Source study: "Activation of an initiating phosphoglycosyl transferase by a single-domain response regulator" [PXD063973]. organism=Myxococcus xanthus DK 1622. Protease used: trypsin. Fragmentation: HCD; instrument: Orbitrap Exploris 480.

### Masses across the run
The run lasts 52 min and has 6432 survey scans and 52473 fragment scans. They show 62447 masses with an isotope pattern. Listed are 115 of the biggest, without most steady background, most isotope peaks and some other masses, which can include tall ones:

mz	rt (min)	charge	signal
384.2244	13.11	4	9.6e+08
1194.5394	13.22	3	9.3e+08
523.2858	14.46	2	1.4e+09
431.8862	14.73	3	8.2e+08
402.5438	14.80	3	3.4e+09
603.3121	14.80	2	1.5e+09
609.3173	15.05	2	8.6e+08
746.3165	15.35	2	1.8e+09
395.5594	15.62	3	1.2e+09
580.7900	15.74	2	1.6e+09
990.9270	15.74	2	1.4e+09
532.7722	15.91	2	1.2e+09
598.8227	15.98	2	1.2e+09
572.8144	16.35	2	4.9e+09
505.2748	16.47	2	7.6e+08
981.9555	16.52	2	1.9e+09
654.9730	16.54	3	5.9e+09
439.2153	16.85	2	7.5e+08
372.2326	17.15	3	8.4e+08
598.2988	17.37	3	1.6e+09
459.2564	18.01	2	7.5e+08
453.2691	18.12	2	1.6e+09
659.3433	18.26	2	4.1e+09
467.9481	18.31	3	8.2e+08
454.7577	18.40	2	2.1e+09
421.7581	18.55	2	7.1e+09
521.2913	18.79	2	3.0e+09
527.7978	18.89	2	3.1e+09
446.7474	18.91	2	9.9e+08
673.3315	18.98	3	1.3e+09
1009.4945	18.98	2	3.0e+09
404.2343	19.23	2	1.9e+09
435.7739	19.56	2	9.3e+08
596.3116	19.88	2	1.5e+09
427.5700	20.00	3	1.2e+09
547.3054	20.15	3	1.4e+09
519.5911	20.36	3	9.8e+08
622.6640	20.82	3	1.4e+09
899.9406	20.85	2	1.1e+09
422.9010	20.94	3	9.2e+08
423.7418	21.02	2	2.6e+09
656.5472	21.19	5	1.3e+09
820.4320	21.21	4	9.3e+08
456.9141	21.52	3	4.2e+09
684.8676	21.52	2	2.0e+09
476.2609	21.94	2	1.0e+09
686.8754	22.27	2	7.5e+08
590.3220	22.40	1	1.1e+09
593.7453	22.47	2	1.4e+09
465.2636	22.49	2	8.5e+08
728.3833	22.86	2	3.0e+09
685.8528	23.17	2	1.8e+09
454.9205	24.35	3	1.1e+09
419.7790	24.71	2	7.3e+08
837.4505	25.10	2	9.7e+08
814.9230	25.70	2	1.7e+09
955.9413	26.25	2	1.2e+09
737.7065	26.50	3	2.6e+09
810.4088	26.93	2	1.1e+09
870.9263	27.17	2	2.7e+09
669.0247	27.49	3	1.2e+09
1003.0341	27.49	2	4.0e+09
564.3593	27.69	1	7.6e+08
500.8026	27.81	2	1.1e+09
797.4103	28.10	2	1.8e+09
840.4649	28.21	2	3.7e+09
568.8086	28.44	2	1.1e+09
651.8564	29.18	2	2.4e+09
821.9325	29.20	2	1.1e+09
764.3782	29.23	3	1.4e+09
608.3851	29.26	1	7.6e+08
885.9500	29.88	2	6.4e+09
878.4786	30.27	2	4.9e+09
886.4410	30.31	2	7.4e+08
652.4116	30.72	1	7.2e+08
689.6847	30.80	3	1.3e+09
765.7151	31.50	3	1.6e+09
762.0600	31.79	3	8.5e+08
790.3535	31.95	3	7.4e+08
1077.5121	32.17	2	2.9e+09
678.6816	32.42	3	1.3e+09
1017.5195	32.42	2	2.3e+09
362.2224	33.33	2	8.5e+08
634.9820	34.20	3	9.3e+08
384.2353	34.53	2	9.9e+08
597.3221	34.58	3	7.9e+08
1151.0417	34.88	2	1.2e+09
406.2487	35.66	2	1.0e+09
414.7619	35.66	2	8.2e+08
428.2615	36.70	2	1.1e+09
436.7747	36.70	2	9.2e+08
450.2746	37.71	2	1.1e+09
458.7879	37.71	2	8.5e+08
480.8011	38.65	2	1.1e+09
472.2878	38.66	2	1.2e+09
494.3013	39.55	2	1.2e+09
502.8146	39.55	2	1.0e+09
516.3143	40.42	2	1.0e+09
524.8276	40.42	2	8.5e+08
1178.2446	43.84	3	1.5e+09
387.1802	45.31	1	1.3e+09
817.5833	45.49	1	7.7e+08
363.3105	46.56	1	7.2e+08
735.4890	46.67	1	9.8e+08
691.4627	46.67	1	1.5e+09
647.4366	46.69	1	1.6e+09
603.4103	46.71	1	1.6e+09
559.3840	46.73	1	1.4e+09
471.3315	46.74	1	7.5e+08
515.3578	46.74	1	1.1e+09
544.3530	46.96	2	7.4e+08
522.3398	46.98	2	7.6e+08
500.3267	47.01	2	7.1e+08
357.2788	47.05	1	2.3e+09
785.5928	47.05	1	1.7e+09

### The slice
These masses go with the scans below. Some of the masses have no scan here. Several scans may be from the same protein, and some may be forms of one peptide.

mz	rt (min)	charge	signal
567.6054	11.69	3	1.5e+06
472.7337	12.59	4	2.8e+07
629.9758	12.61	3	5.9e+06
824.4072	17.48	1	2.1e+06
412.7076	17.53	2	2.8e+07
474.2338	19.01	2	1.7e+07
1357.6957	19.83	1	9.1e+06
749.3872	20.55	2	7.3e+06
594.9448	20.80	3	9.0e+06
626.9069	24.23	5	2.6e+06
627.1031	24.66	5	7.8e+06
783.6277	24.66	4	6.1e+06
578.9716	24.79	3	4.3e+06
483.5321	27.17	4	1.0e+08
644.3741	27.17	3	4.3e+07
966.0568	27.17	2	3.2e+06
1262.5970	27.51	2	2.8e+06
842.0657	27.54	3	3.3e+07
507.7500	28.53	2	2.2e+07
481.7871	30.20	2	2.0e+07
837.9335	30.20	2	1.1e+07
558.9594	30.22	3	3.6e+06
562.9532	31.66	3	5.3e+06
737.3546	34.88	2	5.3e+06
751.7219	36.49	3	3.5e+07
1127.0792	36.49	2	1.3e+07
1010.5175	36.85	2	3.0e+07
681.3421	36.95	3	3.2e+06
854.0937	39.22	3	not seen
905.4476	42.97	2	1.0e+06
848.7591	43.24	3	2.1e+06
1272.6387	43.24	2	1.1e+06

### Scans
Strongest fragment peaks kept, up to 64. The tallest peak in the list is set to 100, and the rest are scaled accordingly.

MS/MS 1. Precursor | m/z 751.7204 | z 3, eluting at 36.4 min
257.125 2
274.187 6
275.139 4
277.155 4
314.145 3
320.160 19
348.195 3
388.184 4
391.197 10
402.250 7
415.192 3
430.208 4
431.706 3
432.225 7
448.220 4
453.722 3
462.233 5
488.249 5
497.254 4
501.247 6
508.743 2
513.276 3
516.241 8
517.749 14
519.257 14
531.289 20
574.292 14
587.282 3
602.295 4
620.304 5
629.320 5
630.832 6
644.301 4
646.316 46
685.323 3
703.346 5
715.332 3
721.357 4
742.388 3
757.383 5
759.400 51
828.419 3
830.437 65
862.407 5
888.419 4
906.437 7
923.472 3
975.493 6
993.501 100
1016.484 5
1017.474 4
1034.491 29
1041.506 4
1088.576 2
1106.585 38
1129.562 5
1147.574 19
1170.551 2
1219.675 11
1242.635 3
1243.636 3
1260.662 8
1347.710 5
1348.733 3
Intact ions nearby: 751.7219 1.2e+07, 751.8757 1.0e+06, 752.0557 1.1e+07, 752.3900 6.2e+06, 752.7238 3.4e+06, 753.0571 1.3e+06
Identified fragments: 274.187 [y2 +VR]; 402.250 [y3 +Q]; 531.289 [y4 +E]; 646.316 [y5 +D]; 759.400 [y6 +L]; 830.437 [y7 +A]; 993.501 [y8 +Y]; 497.254 [y8 2+]; 1106.585 [y9 +L]; 1219.675 [y10 +L]; 320.160 [b3 +TAF]; 391.197 [b4 +A]; 448.220 [b5 +G]; 519.257 [b6 +A]; 620.304 [b7 +T]; 721.357 [b8 +T]; 906.437 [b10 +GQ]; 1034.491 [b11 +Q]; 1147.574 [b12 +L]; 1260.662 [b13 +L]; 513.276 [y4-H2O]; 975.493 [y8-H2O]; 488.249 [y8-H2O 2+]; 1088.576 [y9-H2O]; 923.472 [y17-NH3 2+]; 430.208 [b5-H2O]; 501.247 [b6-H2O]; 602.295 [b7-H2O]; 703.346 [b8-H2O]; 888.419 [b10-H2O]; 1016.484 [b11-H2O]; 1129.562 [b12-H2O]; 1243.636 [b13-NH3]; 257.125 [internal-QQ]; 277.155 [internal-LY]; 314.145 [internal-GQQ]; 348.195 [internal-LYA]; 388.184 [internal-TTGQ]; 415.192 [internal-TGQQ]
Ranked matches:
* TAFAGATTGQQLLYALDEQVR - secure
Source protein: succinate dehydrogenase (sdhA, Q1D6J1)

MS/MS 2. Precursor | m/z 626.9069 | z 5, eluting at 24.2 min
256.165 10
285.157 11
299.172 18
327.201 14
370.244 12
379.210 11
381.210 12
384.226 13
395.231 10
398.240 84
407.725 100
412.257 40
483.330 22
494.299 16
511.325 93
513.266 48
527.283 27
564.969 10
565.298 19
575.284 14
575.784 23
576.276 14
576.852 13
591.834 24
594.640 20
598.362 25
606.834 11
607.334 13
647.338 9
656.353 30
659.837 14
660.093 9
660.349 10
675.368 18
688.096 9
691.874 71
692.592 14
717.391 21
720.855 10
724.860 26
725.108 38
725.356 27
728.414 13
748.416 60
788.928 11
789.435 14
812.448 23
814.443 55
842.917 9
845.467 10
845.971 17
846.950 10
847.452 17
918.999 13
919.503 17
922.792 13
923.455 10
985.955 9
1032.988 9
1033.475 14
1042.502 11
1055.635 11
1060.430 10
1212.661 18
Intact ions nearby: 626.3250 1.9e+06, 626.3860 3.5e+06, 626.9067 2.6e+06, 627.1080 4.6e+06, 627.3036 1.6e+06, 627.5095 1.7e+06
Identified fragments: 717.391 [y6]; 814.443 [y7 +P]; 407.725 [y7 2+]; 1212.661 [y11]; 606.834 [y11 2+]; 675.368 [y12 2+ +H]; 788.928 [y14 2+ +QV]; 845.467 [y15 2+ +I]; 918.999 [y16 2+ +F]; 607.334 [y11 2+ isotope]; 789.435 [y14 2+ isotope]; 845.971 [y15 2+ isotope]; 919.503 [y16 2+ isotope]
Ranked matches:
* AYMEGAHYANGEFIQVHPTSIPGEDKLR - probable
Source protein: succinate dehydrogenase (sdhA, Q1D6J1)

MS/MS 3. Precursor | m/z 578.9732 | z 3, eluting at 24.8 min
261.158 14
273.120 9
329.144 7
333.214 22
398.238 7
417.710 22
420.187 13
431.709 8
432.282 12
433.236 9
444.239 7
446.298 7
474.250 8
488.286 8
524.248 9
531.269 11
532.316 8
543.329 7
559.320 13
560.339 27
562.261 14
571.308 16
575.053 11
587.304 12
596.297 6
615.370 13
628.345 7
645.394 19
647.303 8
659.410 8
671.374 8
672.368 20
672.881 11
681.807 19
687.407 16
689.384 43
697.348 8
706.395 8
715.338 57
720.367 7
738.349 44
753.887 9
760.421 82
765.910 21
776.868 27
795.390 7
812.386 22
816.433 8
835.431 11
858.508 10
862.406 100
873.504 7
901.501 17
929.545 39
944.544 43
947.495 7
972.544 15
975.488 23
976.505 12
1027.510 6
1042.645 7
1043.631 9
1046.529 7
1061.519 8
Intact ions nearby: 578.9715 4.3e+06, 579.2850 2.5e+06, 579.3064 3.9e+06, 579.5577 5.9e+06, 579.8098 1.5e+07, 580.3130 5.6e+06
Identified fragments: 333.214 [y3 +SVK]; 432.282 [y4 +V]; 560.339 [y5 +Q]; 689.384 [y6 +E]; 760.421 [y7 +A]; 873.504 [y8 +L]; 715.338 [b7]; 862.406 [b8 +F]; 431.709 [b8 2+]; 975.488 [b9 +L]; 1046.529 [b10 +A]; 671.374 [y6-H2O]; 947.495 [a9]; 329.144 [internal-AEQ]
Ranked matches:
* DTLRGGDFLAEQVSVK - probable
Source protein: succinate dehydrogenase (sdhA, Q1D6J1)

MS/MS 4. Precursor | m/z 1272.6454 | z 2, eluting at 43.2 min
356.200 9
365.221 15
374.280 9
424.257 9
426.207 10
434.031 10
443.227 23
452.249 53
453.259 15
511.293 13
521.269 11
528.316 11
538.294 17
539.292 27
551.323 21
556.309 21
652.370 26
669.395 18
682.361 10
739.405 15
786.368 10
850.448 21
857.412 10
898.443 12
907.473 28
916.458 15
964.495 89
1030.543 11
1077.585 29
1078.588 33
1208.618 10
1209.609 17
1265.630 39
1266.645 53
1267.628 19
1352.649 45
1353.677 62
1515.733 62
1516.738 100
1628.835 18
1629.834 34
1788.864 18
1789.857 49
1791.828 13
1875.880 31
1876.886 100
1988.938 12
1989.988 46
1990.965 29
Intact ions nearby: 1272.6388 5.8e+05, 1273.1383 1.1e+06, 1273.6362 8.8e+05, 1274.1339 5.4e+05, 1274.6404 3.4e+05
Identified fragments: 365.221 [y3 +FAK]; 452.249 [y4 +S]; 551.323 [y5 +V]; 682.361 [y6 +M]; 850.448 [y8 +PA]; 907.473 [y9 +G]; 964.495 [y10 +G]; 1077.585 [y11 +I]; 1208.618 [y12 +M]; 1265.630 [y13 +G]; 1352.649 [y14 +S]; 1515.733 [y15 +Y]; 1628.835 [y16 +I]; 1788.864 [y17 +C[Carbamidomethyl]]; 1875.880 [y18 +S]; 1988.938 [y19 +L]; 443.227 [b5]; 556.309 [b6 +L]; 669.395 [b7 +L]; 916.458 [b9 +SC[Carbamidomethyl]]; 538.294 [b6-H2O]; 539.292 [b6-NH3]; 652.370 [b7-NH3]; 739.405 [b8-NH3]; 898.443 [b9-H2O]; 528.316 [a6]; 1078.588 [y11 isotope]; 1516.738 [y15 isotope]; 1629.834 [y16 isotope]
Ranked matches:
* LGANSLLSC[Carbamidomethyl]IYSGMIGGPAMVSFAK - probable
Source protein: succinate dehydrogenase (sdhA, Q1D6J1)

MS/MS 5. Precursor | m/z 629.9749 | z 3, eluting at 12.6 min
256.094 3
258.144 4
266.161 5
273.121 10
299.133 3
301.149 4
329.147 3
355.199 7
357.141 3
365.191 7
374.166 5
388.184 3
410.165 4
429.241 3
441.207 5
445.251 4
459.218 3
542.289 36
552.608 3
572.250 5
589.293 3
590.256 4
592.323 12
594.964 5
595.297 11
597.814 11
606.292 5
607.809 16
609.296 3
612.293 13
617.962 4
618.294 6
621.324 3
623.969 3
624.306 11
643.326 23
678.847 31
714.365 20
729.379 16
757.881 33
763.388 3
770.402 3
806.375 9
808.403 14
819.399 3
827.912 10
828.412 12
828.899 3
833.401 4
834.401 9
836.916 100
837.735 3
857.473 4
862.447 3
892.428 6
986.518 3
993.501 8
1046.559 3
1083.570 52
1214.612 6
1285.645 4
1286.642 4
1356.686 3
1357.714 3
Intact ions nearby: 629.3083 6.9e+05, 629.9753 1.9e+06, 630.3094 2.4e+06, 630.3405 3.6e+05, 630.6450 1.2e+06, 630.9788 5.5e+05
Identified fragments: 445.251 [y4]; 592.323 [y5 +F]; 729.379 [y6 +H]; 365.191 [y6 2+]; 857.473 [y7 +K]; 429.241 [y7 2+]; 986.518 [y8 +E]; 1083.570 [y9 +P]; 542.289 [y9 2+]; 1214.612 [y10 +M]; 607.809 [y10 2+]; 1285.645 [y11 +A]; 643.326 [y11 2+]; 1356.686 [y12 +A]; 678.847 [y12 2+]; 714.365 [y13 2+ +A]; 757.881 [y14 2+ +S]; 808.403 [y15 2+ +T]; 836.916 [y16 2+ +G]; 273.121 [b3 +SQG]; 374.166 [b4 +T]; 827.912 [y16-H2O 2+]; 892.428 [y17-NH3 2+]; 256.094 [b3-NH3]; 357.141 [b4-NH3]; 623.969 [p-H2O 3+]; 624.306 [p-NH3 3+]; 258.144 [internal-EK]; 266.161 [internal-KH]; 301.149 [internal-SAAA]; 355.199 [internal-PEK]; 828.412 [y16-H2O 2+ isotope]; 1286.642 [y11 isotope]
Ranked matches:
* SQGTSAAAMPEKHFQAAR - secure
Source protein: succinate dehydrogenase (sdhA, Q1D6J1)

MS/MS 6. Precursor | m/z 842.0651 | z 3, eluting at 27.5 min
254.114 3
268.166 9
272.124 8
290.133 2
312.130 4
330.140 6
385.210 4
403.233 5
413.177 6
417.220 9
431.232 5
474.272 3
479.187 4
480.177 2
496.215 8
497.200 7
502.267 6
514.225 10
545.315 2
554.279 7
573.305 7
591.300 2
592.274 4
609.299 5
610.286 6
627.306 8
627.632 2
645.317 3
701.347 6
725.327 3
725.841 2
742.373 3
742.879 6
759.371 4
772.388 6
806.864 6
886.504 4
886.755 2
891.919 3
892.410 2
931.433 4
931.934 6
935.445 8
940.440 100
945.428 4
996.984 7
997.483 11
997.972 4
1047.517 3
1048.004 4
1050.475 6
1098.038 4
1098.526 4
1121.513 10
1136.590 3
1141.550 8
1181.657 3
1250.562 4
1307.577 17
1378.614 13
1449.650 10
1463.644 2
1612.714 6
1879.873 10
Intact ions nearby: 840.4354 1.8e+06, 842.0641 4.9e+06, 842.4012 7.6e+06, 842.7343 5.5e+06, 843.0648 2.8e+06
Identified fragments: 417.220 [y4]; 554.279 [y5 +H]; 701.347 [y6 +F]; 772.388 [y7 +A]; 935.445 [y8 +Y]; 1050.475 [y9 +D]; 1121.513 [y10 +A]; 1250.562 [y11 +E]; 1307.577 [y12 +G]; 1378.614 [y13 +A]; 1449.650 [y14 +A]; 725.327 [y14 2+]; 1612.714 [y15 +Y]; 806.864 [y15 2+]; 891.919 [y17 2+ +GL]; 1879.873 [y18 +P]; 940.440 [y18 2+]; 996.984 [y19 2+ +I]; 1047.517 [y20 2+ +T]; 1098.038 [y21 2+ +T]; 1141.550 [y22 2+ +S]; 330.140 [b3 +NQS]; 645.317 [b6 +TTI]; 742.373 [b7 +P]; 931.433 [y18-H2O 2+]; 931.934 [y18-NH3 2+]; 312.130 [b3-H2O]; 413.177 [b4-H2O]; 514.225 [b5-H2O]; 627.306 [b6-H2O]; 268.166 [internal-IPG]; 272.124 [internal-STT-H2O]; 290.133 [internal-STT]; 431.232 [internal-PGLY]; 497.200 [internal-DYAF]; 502.267 [internal-PGLYA]; 573.305 [internal-PGLYAA]; 997.483 [y19 2+ isotope]
Ranked matches:
* NQSTTIPGLYAAGEADYAFHGANR - secure
Source protein: succinate dehydrogenase (sdhA, Q1D6J1)

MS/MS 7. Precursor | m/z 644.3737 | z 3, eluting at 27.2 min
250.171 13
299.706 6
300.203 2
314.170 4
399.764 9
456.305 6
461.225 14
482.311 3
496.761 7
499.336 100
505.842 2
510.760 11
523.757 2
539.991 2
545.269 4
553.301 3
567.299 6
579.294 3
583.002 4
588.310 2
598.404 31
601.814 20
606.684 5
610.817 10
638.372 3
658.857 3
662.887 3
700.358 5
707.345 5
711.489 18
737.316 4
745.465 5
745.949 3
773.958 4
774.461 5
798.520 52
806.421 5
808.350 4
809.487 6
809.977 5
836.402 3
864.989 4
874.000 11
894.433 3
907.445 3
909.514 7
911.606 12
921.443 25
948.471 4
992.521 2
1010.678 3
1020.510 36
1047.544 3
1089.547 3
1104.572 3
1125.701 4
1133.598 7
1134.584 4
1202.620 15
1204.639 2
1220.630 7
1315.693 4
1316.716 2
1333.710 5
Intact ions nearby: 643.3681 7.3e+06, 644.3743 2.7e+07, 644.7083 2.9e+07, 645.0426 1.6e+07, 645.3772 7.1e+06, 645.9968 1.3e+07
Identified fragments: 499.336 [y4]; 250.171 [y4 2+]; 598.404 [y5 +V]; 299.706 [y5 2+]; 711.489 [y6 +L]; 798.520 [y7 +S]; 399.764 [y7 2+]; 911.606 [y8 +L]; 456.305 [y8 2+]; 1010.678 [y9 +V]; 505.842 [y9 2+]; 1125.701 [y10 +D]; 773.958 [y14 2+]; 539.991 [y15 3+ +A]; 874.000 [y16 2+ +E]; 583.002 [y16 3+]; 909.514 [y17 2+ +A]; 606.684 [y17 3+]; 314.170 [b3 +LAE]; 579.294 [b6 +AGH]; 707.345 [b7 +Q]; 806.421 [b8 +V]; 921.443 [b9 +D]; 461.225 [b9 2+]; 1020.510 [b10 +V]; 510.760 [b10 2+]; 1133.598 [b11 +L]; 567.299 [b11 2+]; 1220.630 [b12 +S]; 610.817 [b12 2+]; 1333.710 [b13 +L]; 482.311 [y4-NH3]; 864.989 [y16-H2O 2+]; 1202.620 [b12-H2O]; 601.814 [b12-H2O 2+]; 1315.693 [b13-H2O]; 992.521 [a10]; 638.372 [p-H2O 3+]; 774.461 [y14 2+ isotope]
Ranked matches:
* LAEAGHQVDVLSLVPVKR - secure
Source protein: succinate dehydrogenase (sdhA, Q1D6J1)

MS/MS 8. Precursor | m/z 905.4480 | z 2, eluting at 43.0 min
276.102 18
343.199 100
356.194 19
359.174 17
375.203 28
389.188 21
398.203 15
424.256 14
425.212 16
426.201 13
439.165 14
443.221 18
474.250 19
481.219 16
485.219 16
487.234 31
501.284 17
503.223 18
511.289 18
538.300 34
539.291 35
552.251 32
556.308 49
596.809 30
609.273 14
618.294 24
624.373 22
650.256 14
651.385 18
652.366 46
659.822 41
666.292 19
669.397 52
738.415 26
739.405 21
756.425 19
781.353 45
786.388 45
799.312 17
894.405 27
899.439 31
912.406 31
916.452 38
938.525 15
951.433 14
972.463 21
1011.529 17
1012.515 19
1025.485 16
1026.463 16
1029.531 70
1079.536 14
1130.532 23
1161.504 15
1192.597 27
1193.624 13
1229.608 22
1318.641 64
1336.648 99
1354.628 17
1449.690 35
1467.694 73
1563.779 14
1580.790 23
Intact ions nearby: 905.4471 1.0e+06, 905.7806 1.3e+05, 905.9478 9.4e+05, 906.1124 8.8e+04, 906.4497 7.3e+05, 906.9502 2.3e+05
Against scan 4, the neutral mass is about 734.39 Da lighter. The peaks in common include scan 4's b5, b6, b7 and b9. Moved by the same mass: scan 4's y11 to 343.199 (y4 here), y15 to 781.353 (y8 here).
Identified fragments: 343.199 [y4]; 618.294 [y7 +SGM]; 781.353 [y8 +Y]; 356.194 [b4]; 443.221 [b5 +S]; 556.308 [b6 +L]; 669.397 [b7 +L]; 756.425 [b8 +S]; 916.452 [b9 +C[Carbamidomethyl]]; 1029.531 [b10 +I]; 1192.597 [b11 +Y]; 1336.648 [b13 +SG]; 1467.694 [b14 +M]; 1580.790 [b15 +I]; 425.212 [b5-H2O]; 426.201 [b5-NH3]; 538.300 [b6-H2O]; 539.291 [b6-NH3]; 651.385 [b7-H2O]; 652.366 [b7-NH3]; 738.415 [b8-H2O]; 739.405 [b8-NH3]; 899.439 [b9-NH3]; 1011.529 [b10-H2O]; 1012.515 [b10-NH3]; 1318.641 [b13-H2O]; 1449.690 [b14-H2O]; 1563.779 [b15-NH3]; 276.102 [internal-SGM]; 359.174 [internal-GMIG]; 439.165 [internal-YSGM]
Ranked matches:
* LGANSLLSC[Carbamidomethyl]IYSGMIGGP - secure
Source protein: succinate dehydrogenase (sdhA, Q1D6J1)

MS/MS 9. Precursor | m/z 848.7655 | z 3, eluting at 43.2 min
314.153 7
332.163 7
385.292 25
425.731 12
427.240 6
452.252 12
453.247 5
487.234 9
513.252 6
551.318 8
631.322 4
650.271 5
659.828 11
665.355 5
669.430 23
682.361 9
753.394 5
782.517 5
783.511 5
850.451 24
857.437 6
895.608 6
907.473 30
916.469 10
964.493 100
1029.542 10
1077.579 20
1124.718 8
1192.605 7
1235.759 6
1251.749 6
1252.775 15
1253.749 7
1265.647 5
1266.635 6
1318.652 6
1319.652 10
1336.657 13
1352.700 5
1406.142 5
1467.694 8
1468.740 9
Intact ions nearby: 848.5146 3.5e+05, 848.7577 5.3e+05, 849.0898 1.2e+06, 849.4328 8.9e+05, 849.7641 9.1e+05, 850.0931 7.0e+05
Same neutral mass as scan 4, in a different charge state and at about the same time. The peaks in common include scan 4's y4, y5, y6, y8, y9, y10, y11 and y13.
Identified fragments: 452.252 [y4]; 551.318 [y5 +V]; 682.361 [y6 +M]; 753.394 [y7 +A]; 850.451 [y8 +P]; 425.731 [y8 2+]; 907.473 [y9 +G]; 964.493 [y10 +G]; 1077.579 [y11 +I]; 1265.647 [y13 +GM]; 1029.542 [b10]; 1192.605 [b11 +Y]; 1336.657 [b13 +SG]; 1467.694 [b14 +M]; 1318.652 [b13-H2O]
Ranked matches:
* LGANSLLSC[Carbamidomethyl]IYSGMIGGPAMVSFAK - probable
Source protein: succinate dehydrogenase (sdhA, Q1D6J1)

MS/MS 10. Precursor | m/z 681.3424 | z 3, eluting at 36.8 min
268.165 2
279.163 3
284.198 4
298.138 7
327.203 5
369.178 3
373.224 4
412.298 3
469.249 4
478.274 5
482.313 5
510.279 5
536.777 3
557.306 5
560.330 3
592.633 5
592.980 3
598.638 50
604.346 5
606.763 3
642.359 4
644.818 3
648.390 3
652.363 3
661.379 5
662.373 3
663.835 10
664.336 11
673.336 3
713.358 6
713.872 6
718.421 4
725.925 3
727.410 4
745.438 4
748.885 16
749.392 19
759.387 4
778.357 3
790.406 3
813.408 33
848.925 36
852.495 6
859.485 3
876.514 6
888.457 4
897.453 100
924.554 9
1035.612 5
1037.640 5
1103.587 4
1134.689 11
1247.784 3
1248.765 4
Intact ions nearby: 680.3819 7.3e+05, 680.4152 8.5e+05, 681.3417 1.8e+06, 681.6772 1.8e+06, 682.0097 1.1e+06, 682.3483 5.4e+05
Identified fragments: no assignments
Ranked matches: unassigned

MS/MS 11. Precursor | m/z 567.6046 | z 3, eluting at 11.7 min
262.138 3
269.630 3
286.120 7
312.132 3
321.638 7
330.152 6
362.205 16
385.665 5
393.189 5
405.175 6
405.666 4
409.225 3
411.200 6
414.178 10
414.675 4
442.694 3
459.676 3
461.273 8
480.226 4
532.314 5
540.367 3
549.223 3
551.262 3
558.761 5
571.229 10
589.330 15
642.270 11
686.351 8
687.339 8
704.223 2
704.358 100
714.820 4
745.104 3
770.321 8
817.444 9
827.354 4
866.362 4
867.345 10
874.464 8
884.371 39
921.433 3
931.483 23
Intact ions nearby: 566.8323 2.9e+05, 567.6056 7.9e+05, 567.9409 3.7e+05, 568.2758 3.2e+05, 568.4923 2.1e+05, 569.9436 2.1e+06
Identified fragments: 362.205 [y3 +NTK]; 461.273 [y4 +V]; 532.314 [y5 +A]; 589.330 [y6 +G]; 704.358 [y7 +N[Deamidated]]; 817.444 [y8 +I]; 409.225 [y8 2+]; 874.464 [y9 +G]; 931.483 [y10 +G]; 312.132 [b3 +SHS]; 411.200 [b4 +V]; 571.229 [b5 +C[Carbamidomethyl]]; 286.120 [b5 2+]; 642.270 [b6 +A]; 321.638 [b6 2+]; 770.321 [b7 +Q]; 385.665 [b7 2+]; 827.354 [b8 +G]; 414.178 [b8 2+]; 884.371 [b9 +G]; 442.694 [b9 2+]; 686.351 [y7-H2O]; 687.339 [y7-NH3]; 393.189 [b4-H2O]; 405.175 [b8-H2O 2+]; 405.666 [b8-NH3 2+]; 866.362 [b9-H2O]; 867.345 [b9-NH3]
Ranked matches:
* SHSVC[Carbamidomethyl]AQGGIN[Deamidated]GAVNTK - secure
Source protein: succinate dehydrogenase (sdhA, Q1D6J1)

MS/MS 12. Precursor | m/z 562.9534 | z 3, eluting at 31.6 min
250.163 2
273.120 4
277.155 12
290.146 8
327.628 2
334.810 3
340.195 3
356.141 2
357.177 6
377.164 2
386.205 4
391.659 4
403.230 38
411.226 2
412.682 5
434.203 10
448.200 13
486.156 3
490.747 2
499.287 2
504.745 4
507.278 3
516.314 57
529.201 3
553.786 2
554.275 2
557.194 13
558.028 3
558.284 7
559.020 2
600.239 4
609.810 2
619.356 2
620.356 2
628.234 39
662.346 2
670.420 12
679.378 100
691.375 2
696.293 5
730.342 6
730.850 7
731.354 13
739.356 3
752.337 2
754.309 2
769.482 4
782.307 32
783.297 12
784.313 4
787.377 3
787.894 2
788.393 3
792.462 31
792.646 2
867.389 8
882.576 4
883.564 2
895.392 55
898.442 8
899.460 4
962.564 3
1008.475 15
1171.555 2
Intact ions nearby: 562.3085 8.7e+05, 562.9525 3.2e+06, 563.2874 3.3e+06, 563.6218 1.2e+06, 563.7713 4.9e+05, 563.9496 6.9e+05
Identified fragments: 290.146 [y2 +DR]; 403.230 [y3 +L]; 516.314 [y4 +L]; 679.378 [y5 +Y]; 340.195 [y5 2+]; 792.462 [y6 +I]; 962.564 [y8 +GI]; 486.156 [b4]; 557.194 [b5 +A]; 628.234 [b6 +A]; 782.307 [b8 +PG]; 391.659 [b8 2+]; 895.392 [b9 +I]; 448.200 [b9 2+]; 1008.475 [b10 +I]; 504.745 [b10 2+]; 273.120 [y2-NH3]; 386.205 [y3-NH3]; 499.287 [y4-NH3]; 662.346 [y5-NH3]; 529.201 [a5]; 600.239 [a6]; 754.309 [a8]; 277.155 [internal-IY]
Ranked matches:
* GMC[Carbamidomethyl]HAAPGIIYLLDR - secure
Source protein: succinate dehydrogenase (sdhA, Q1D6J1)

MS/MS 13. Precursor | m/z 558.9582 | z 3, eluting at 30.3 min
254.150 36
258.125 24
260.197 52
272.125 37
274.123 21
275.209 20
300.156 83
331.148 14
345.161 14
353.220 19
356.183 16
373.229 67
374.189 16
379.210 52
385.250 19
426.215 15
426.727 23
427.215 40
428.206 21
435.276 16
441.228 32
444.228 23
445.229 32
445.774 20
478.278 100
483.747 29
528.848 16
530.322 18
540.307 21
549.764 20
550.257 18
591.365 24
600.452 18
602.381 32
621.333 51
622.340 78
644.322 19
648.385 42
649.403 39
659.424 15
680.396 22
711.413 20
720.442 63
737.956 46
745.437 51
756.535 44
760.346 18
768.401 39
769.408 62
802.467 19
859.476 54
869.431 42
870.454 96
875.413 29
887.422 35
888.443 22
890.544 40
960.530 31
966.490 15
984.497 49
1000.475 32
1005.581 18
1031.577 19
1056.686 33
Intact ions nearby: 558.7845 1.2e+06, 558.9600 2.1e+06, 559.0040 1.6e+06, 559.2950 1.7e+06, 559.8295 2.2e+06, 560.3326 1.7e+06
Identified fragments: 379.210 [y3 +FGR]; 478.278 [y4 +V]; 591.365 [y5 +I]; 648.385 [y6 +G]; 745.437 [y7 +P]; 373.229 [y7 2+]; 802.467 [y8 +G]; 859.476 [y9 +G]; 960.530 [y10 +T]; 1031.577 [y11 +A]; 272.125 [b3 +AEA]; 644.322 [y13-NH3 2+]; 300.156 [internal-EAV]; 345.161 [internal-C[Carbamidomethyl]LA]; 444.228 [internal-AVC[Carbamidomethyl]L]
Ranked matches:
* AEAVC[Carbamidomethyl]LATGGPGIVFGR - secure
Source protein: succinate dehydrogenase (sdhA, Q1D6J1)

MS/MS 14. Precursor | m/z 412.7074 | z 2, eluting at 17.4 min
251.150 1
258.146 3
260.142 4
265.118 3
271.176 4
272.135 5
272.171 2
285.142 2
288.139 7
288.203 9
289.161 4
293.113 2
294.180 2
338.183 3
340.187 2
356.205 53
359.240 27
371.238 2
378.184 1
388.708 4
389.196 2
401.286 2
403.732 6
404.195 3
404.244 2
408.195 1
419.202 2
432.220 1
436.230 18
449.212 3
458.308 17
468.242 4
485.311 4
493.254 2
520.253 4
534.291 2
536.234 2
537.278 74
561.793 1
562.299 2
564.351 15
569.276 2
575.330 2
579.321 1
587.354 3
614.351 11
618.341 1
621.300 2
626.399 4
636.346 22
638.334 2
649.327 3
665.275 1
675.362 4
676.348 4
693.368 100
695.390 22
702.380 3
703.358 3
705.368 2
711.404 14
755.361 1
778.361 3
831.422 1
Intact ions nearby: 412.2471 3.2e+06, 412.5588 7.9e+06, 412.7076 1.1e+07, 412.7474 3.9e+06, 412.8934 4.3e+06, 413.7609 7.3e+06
Identified fragments: 289.161 [y2 +NR]; 436.230 [y3 +F]; 537.278 [y4 +T]; 636.346 [y5 +V]; 693.368 [y6 +G]; 288.139 [b3 +MGV]; 272.135 [y2-NH3]; 419.202 [y3-NH3]; 520.253 [y4-NH3]; 618.341 [y5-H2O]; 675.362 [y6-H2O]; 338.183 [y6-H2O 2+]; 260.142 [a3]; 404.195 [p-NH3 2+]; 258.146 [internal-GVT]
Ranked matches:
* MGVTFNR - secure
Source protein: succinate dehydrogenase (sdhA, Q1D6J1)

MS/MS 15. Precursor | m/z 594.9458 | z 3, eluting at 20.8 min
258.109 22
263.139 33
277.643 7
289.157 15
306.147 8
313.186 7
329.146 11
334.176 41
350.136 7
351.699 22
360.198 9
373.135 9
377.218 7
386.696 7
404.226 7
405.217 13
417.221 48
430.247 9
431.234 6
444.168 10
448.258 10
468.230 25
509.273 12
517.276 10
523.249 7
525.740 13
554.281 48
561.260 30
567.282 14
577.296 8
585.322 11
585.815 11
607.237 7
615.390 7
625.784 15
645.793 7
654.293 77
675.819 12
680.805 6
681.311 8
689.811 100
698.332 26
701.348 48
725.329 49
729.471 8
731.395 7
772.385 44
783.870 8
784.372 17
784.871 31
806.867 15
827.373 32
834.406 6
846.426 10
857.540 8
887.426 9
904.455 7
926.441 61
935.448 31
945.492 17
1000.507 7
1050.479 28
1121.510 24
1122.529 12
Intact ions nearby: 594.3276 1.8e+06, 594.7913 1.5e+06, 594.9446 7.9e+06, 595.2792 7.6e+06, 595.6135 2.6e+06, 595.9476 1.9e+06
Compared with scan 6, the neutral mass is about 741.36 Da lighter. The peaks in common include scan 6's y5, y6, y7, y8, y9, y10, y14 2+ and y15 2+.
Identified fragments: 289.157 [y2 +NR]; 360.198 [y3 +A]; 417.221 [y4 +G]; 554.281 [y5 +H]; 277.643 [y5 2+]; 701.348 [y6 +F]; 772.385 [y7 +A]; 386.696 [y7 2+]; 935.448 [y8 +Y]; 468.230 [y8 2+]; 1050.479 [y9 +D]; 525.740 [y9 2+]; 1121.510 [y10 +A]; 561.260 [y10 2+]; 625.784 [y11 2+ +E]; 654.293 [y12 2+ +G]; 689.811 [y13 2+ +A]; 725.329 [y14 2+ +A]; 806.867 [y15 2+ +Y]; 334.176 [b3 +GLY]; 405.217 [b4 +A]; 680.805 [y13-H2O 2+]; 377.218 [a4]; 258.109 [internal-AGE]; 306.147 [internal-YAA]; 329.146 [internal-AAGE]; 350.136 [internal-ADY]; 373.135 [internal-GEAD]; 681.311 [y13-H2O 2+ isotope]
Ranked matches:
* GLYAAGEADYAFHGANR - secure
Source protein: succinate dehydrogenase (sdhA, Q1D6J1)

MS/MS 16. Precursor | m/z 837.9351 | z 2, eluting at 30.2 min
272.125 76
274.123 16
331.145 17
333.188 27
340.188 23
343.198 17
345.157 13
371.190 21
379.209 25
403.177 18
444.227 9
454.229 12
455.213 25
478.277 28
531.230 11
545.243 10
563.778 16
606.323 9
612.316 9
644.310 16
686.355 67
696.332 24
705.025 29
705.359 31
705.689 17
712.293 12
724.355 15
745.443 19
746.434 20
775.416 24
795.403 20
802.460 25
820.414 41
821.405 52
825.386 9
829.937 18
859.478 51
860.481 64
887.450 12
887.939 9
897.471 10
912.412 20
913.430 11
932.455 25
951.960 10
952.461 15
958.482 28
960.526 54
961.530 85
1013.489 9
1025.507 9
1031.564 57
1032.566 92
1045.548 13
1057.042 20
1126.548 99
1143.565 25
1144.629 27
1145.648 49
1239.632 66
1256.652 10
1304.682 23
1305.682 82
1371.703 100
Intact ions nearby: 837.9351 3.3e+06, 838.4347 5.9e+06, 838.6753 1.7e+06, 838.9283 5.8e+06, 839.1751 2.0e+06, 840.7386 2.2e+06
Same neutral mass as scan 13, at another charge and at about the same time. Shared peaks include scan 13's b3, y3, y4, y7, y8, y9, y10 and y11.
Identified fragments: 379.209 [y3 +FGR]; 478.277 [y4 +V]; 745.443 [y7 +PGI]; 802.460 [y8 +G]; 859.478 [y9 +G]; 960.526 [y10 +T]; 1031.564 [y11 +A]; 1304.682 [y13 +C[Carbamidomethyl]L]; 272.125 [b3 +AEA]; 371.190 [b4 +V]; 531.230 [b5 +C[Carbamidomethyl]]; 644.310 [b6 +L]; 343.198 [a4]; 331.145 [internal-AVC[Carbamidomethyl]]; 345.157 [internal-C[Carbamidomethyl]LA]; 444.227 [internal-AVC[Carbamidomethyl]L]
Ranked matches:
* AEAVC[Carbamidomethyl]LATGGPGIVFGR - secure
Source protein: succinate dehydrogenase (sdhA, Q1D6J1)

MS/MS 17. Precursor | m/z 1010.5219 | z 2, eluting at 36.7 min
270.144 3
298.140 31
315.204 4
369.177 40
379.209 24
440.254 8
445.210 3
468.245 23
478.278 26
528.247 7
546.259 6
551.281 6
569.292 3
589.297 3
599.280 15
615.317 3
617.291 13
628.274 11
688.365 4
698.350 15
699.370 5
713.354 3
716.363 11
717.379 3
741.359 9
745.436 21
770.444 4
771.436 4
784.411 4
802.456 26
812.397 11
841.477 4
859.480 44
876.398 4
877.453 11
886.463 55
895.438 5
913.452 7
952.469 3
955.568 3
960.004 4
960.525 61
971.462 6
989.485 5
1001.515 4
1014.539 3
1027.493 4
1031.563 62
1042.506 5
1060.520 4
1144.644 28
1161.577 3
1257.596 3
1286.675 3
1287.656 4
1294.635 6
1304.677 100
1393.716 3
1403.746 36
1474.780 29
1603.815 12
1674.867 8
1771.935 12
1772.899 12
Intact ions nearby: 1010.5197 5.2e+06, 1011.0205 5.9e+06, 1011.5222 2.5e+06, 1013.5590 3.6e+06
Compared with scan 16, the neutral mass is about 345.17 Da heavier. The peaks in common include that scan's y3, y4, y7, y8, y9, y10, y11 and y13. Shifted by that mass: scan 16's b3 to 617.291 (b6 here), b4 to 716.363 (b7 here), b5 to 876.398 (b8 here), b6 to 989.485 (b9 here).
Identified fragments: 379.209 [y3 +FGR]; 478.278 [y4 +V]; 745.436 [y7 +PGI]; 802.456 [y8 +G]; 859.480 [y9 +G]; 960.525 [y10 +T]; 1031.563 [y11 +A]; 1144.644 [y12 +L]; 1304.677 [y13 +C[Carbamidomethyl]]; 1403.746 [y14 +V]; 1474.780 [y15 +A]; 1603.815 [y16 +E]; 1674.867 [y17 +A]; 1771.935 [y18 +P]; 886.463 [y18 2+]; 960.004 [y19 2+ +F]; 546.259 [b5]; 617.291 [b6 +A]; 716.363 [b7 +V]; 876.398 [b8 +C[Carbamidomethyl]]; 989.485 [b9 +L]; 1060.520 [b10 +A]; 1161.577 [b11 +T]; 1014.539 [y11-NH3]; 1286.675 [y13-H2O]; 1287.656 [y13-NH3]; 877.453 [y18-H2O 2+]; 528.247 [b5-H2O]; 599.280 [b6-H2O]; 698.350 [b7-H2O]; 971.462 [b9-H2O]; 1042.506 [b10-H2O]; 1257.596 [b13-H2O]; 589.297 [a6]; 688.365 [a7]; 1001.515 [p-H2O 2+]; 298.140 [internal-PAE]; 369.177 [internal-PAEA]; 445.210 [internal-FPAE]; 468.245 [internal-PAEAV]; 628.274 [internal-PAEAVC[Carbamidomethyl]]
Ranked matches:
* TFPAEAVC[Carbamidomethyl]LATGGPGIVFGR - secure
Source protein: succinate dehydrogenase (sdhA, Q1D6J1)

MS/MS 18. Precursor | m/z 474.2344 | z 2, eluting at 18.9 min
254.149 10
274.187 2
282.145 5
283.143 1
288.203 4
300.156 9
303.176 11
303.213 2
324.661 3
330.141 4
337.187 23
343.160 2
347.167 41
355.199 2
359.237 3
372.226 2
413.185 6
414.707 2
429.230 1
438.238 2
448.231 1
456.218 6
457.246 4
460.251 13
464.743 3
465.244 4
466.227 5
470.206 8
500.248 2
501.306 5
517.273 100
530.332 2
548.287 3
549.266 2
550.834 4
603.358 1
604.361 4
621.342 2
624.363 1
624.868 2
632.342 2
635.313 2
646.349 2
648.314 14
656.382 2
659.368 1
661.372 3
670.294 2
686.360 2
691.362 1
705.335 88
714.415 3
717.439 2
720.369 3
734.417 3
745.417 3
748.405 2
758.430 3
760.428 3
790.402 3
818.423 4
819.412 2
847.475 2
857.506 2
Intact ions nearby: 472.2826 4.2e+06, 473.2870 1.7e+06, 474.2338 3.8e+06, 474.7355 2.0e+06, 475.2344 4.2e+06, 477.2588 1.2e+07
Identified fragments: 347.167 [y3 +N[Deamidated]GR]; 460.251 [y4 +I]; 517.273 [y5 +G]; 648.314 [y6 +M]; 324.661 [y6 2+]; 705.335 [y7 +G]; 818.423 [y8 +L]; 300.156 [b3 +ELG]; 330.141 [y3-NH3]; 500.248 [y5-NH3]; 282.145 [b3-H2O]; 413.185 [b4-H2O]; 470.206 [b5-H2O]; 343.160 [internal-GIN[Deamidated]G]
Ranked matches:
* ELGMGIN[Deamidated]GR - probable
Source protein: succinate dehydrogenase (sdhA, Q1D6J1)

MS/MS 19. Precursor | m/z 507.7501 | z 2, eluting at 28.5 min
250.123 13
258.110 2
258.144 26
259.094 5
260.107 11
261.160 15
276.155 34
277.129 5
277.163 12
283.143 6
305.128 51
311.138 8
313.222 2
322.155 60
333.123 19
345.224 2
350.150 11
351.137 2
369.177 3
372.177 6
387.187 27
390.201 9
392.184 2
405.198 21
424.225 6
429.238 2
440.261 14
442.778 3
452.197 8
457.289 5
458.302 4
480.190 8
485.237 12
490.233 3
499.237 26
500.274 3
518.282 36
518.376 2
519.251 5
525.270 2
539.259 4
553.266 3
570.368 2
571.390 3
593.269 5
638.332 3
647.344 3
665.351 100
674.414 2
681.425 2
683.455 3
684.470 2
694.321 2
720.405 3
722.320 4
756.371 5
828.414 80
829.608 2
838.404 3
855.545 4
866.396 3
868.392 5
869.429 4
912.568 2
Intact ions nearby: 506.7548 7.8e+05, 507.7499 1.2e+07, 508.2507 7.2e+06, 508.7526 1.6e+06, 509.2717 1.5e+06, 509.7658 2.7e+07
Identified fragments: 276.155 [y2 +EK]; 405.198 [y3 +E]; 518.282 [y4 +L]; 665.351 [y5 +F]; 828.414 [y6 +Y]; 350.150 [b2 +WY]; 868.392 [b6]; 258.144 [y2-H2O]; 387.187 [y3-H2O]; 500.274 [y4-H2O]; 647.344 [y5-H2O]; 322.155 [a2]; 499.237 [p-NH3 2+]; 259.094 [internal-EE]; 261.160 [internal-FL]; 283.143 [internal-YF-CO]; 311.138 [internal-YF]; 372.177 [internal-LEE]; 390.201 [internal-FLE]; 424.225 [internal-YFL]; 553.266 [internal-YFLE]
Ranked matches:
* WYFLEEK - secure
Source protein: succinate dehydrogenase (sdhA, Q1D6J1)

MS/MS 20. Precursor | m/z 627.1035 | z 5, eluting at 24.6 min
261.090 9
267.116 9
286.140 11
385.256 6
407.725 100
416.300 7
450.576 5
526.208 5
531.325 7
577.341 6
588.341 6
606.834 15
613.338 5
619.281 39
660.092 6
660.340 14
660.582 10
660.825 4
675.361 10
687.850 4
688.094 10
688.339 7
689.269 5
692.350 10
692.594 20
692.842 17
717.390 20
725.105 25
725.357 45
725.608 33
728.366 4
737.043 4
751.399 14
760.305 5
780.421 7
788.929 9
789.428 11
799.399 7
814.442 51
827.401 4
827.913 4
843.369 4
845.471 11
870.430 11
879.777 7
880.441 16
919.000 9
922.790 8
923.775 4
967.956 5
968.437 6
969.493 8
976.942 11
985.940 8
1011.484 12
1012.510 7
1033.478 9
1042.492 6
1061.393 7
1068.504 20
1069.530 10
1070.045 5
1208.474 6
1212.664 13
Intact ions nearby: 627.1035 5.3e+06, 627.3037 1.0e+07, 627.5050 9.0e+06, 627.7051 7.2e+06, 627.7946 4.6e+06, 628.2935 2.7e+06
Against scan 2, the neutral mass is about 0.98 Da heavier. Shared peaks include that scan's y7, y7 2+, y11, y11 2+, y12 2+, y14 2+, y15 2+ and y16 2+.
Identified fragments: 416.300 [y3 +KLR]; 531.325 [y4 +D]; 717.390 [y6 +GE]; 814.442 [y7 +P]; 407.725 [y7 2+]; 1212.664 [y11]; 606.834 [y11 2+]; 675.361 [y12 2+ +H]; 450.576 [y12 3+]; 788.929 [y14 2+ +QV]; 845.471 [y15 2+ +I]; 919.000 [y16 2+ +F]; 1069.530 [y19 2+ +N[Deamidated]GE]; 737.043 [y20 3+ +A]; 879.777 [y24 3+]; 922.790 [y25 3+ +E]; 760.305 [b7]; 780.421 [y14-NH3 2+]; 286.140 [internal-PTS]; 789.428 [y14 2+ isotope]
Ranked matches:
* AYMEGAHYAN[Deamidated]GEFIQVHPTSIPGEDKLR - probable
Source protein: succinate dehydrogenase (sdhA, Q1D6J1)

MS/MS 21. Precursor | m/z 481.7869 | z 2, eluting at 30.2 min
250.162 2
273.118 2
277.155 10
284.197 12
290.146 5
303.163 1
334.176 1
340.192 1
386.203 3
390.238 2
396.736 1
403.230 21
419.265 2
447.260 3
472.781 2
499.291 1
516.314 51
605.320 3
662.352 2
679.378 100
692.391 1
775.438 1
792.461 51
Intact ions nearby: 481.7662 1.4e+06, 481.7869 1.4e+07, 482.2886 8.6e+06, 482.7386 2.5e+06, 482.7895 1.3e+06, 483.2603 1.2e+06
Against scan 12, this peptide measures about 724.28 Da lighter. Recurring here: scan 12's y2, y3, y4, y5, y5 2+ and y6. Shifted by that mass: that scan's b10 to 284.197 (b3 here).
Identified fragments: 290.146 [y2 +DR]; 403.230 [y3 +L]; 516.314 [y4 +L]; 679.378 [y5 +Y]; 340.192 [y5 2+]; 792.461 [y6 +I]; 396.736 [y6 2+]; 284.197 [b3 +GII]; 447.260 [b4 +Y]; 273.118 [y2-NH3]; 386.203 [y3-NH3]; 499.291 [y4-NH3]; 662.352 [y5-NH3]; 775.438 [y6-NH3]; 419.265 [a4]; 472.781 [p-H2O 2+]; 277.155 [internal-IY]; 390.238 [internal-IIY]
Ranked matches:
* GIIYLLDR - secure
Source protein: succinate dehydrogenase (sdhA, Q1D6J1)

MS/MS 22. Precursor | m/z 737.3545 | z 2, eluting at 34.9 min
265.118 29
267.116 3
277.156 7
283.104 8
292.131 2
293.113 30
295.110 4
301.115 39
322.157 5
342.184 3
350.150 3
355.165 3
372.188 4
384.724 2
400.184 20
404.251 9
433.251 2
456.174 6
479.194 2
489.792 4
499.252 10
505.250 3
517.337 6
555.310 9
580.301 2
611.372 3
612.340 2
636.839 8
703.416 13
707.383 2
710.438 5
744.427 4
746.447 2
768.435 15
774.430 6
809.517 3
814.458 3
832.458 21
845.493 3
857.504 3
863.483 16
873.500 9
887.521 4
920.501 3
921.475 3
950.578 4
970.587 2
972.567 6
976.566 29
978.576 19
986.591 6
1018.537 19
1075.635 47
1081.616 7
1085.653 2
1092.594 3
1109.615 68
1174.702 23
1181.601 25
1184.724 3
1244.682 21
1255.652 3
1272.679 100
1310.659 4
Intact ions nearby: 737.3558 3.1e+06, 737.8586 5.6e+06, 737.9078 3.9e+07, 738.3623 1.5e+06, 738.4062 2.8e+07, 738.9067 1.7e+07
Identified fragments: 404.251 [y4]; 517.337 [y5 +L]; 703.416 [y6 +W]; 832.458 [y7 +E]; 1018.537 [y8 +W]; 1181.601 [y9 +Y]; 293.113 [b2 +YE]; 456.174 [b3 +Y]; 265.118 [a2]; 479.194 [internal-EYW]
Ranked matches:
* YEYWEWLGTVK - secure
Source protein: succinate dehydrogenase (sdhA, Q1D6J1)

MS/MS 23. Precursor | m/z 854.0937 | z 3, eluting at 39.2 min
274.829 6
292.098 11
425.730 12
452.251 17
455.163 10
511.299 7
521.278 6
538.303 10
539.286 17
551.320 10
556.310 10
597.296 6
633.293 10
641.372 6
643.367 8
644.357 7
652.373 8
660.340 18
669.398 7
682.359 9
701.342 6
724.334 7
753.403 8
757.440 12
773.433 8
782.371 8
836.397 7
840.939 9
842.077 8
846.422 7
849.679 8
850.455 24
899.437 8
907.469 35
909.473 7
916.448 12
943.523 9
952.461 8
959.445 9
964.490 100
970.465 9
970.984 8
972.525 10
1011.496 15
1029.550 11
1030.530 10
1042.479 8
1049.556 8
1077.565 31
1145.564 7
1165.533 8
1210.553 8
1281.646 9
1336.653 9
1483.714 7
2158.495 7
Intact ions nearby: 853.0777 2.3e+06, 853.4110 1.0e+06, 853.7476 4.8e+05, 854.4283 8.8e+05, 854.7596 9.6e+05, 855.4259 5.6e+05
Compared with scan 4, the neutral mass is about 15.98 Da heavier. The peaks in common include that scan's b9, y4, y5, y6, y8, y9, y10 and y11.
Identified fragments: 452.251 [y4]; 551.320 [y5 +V]; 682.359 [y6 +M]; 753.403 [y7 +A]; 850.455 [y8 +P]; 425.730 [y8 2+]; 907.469 [y9 +G]; 964.490 [y10 +G]; 1077.565 [y11 +I]; 539.286 [y11 2+]; 1281.646 [y13 +GM[Oxidation]]; 556.310 [b6]; 669.398 [b7 +L]; 916.448 [b9 +SC[Carbamidomethyl]]; 1029.550 [b10 +I]; 1336.653 [b13 +YSG]; 1483.714 [b14 +M[Oxidation]]; 538.303 [b6-H2O]; 652.373 [b7-NH3]; 899.437 [b9-NH3]; 292.098 [internal-SGM[Oxidation]]; 455.163 [internal-YSGM[Oxidation]]
Ranked matches:
* LGANSLLSC[Carbamidomethyl]IYSGM[Oxidation]IGGPAMVSFAK - secure
Source protein: succinate dehydrogenase (sdhA, Q1D6J1)

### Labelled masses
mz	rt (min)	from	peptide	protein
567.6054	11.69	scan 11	SHSVC[Carbamidomethyl]AQGGIN[Deamidated]GAVNTK	sdhA
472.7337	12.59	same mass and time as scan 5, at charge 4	SQGTSAAAMPEKHFQAAR	sdhA
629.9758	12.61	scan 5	SQGTSAAAMPEKHFQAAR	sdhA
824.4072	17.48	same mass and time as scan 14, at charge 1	MGVTFNR	sdhA
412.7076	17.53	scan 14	MGVTFNR	sdhA
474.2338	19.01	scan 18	ELGMGIN[Deamidated]GR	sdhA
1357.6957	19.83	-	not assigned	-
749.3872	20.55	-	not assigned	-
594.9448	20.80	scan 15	GLYAAGEADYAFHGANR	sdhA
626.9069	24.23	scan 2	AYMEGAHYANGEFIQVHPTSIPGEDKLR	sdhA
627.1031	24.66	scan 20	AYMEGAHYAN[Deamidated]GEFIQVHPTSIPGEDKLR	sdhA
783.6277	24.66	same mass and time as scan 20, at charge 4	AYMEGAHYAN[Deamidated]GEFIQVHPTSIPGEDKLR	sdhA
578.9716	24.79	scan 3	DTLRGGDFLAEQVSVK	sdhA
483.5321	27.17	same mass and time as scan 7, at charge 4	LAEAGHQVDVLSLVPVKR	sdhA
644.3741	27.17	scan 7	LAEAGHQVDVLSLVPVKR	sdhA
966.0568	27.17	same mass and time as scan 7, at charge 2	LAEAGHQVDVLSLVPVKR	sdhA
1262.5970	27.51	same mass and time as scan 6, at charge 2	NQSTTIPGLYAAGEADYAFHGANR	sdhA
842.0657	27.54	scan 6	NQSTTIPGLYAAGEADYAFHGANR	sdhA
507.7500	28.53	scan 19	WYFLEEK	sdhA
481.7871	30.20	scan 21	GIIYLLDR	sdhA
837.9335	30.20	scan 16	AEAVC[Carbamidomethyl]LATGGPGIVFGR	sdhA
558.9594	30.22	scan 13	AEAVC[Carbamidomethyl]LATGGPGIVFGR	sdhA
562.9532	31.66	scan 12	GMC[Carbamidomethyl]HAAPGIIYLLDR	sdhA
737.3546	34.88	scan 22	YEYWEWLGTVK	sdhA
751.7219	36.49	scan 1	TAFAGATTGQQLLYALDEQVR	sdhA
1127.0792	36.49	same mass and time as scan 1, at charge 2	TAFAGATTGQQLLYALDEQVR	sdhA
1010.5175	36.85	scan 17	TFPAEAVC[Carbamidomethyl]LATGGPGIVFGR	sdhA
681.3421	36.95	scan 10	not assigned	-
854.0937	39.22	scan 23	LGANSLLSC[Carbamidomethyl]IYSGM[Oxidation]IGGPAMVSFAK	sdhA
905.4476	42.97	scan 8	LGANSLLSC[Carbamidomethyl]IYSGMIGGP	sdhA
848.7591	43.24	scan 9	LGANSLLSC[Carbamidomethyl]IYSGMIGGPAMVSFAK	sdhA
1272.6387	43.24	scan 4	LGANSLLSC[Carbamidomethyl]IYSGMIGGPAMVSFAK	sdhA

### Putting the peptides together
- Scans 1, 2, 3, 4, 5, 6, 7, 8, 9, 11, 12, 13, 14, 15, 16, 17, 18, 19, 20, 21, 22 and 23: 18 peptides of succinate dehydrogenase (sdhA, Q1D6J1). These scans cover residues 24-58, 70-107, 126-146, 157-167, 188-207, 222-249, 283-289, 312-320 and 392-458 of its 626 residues.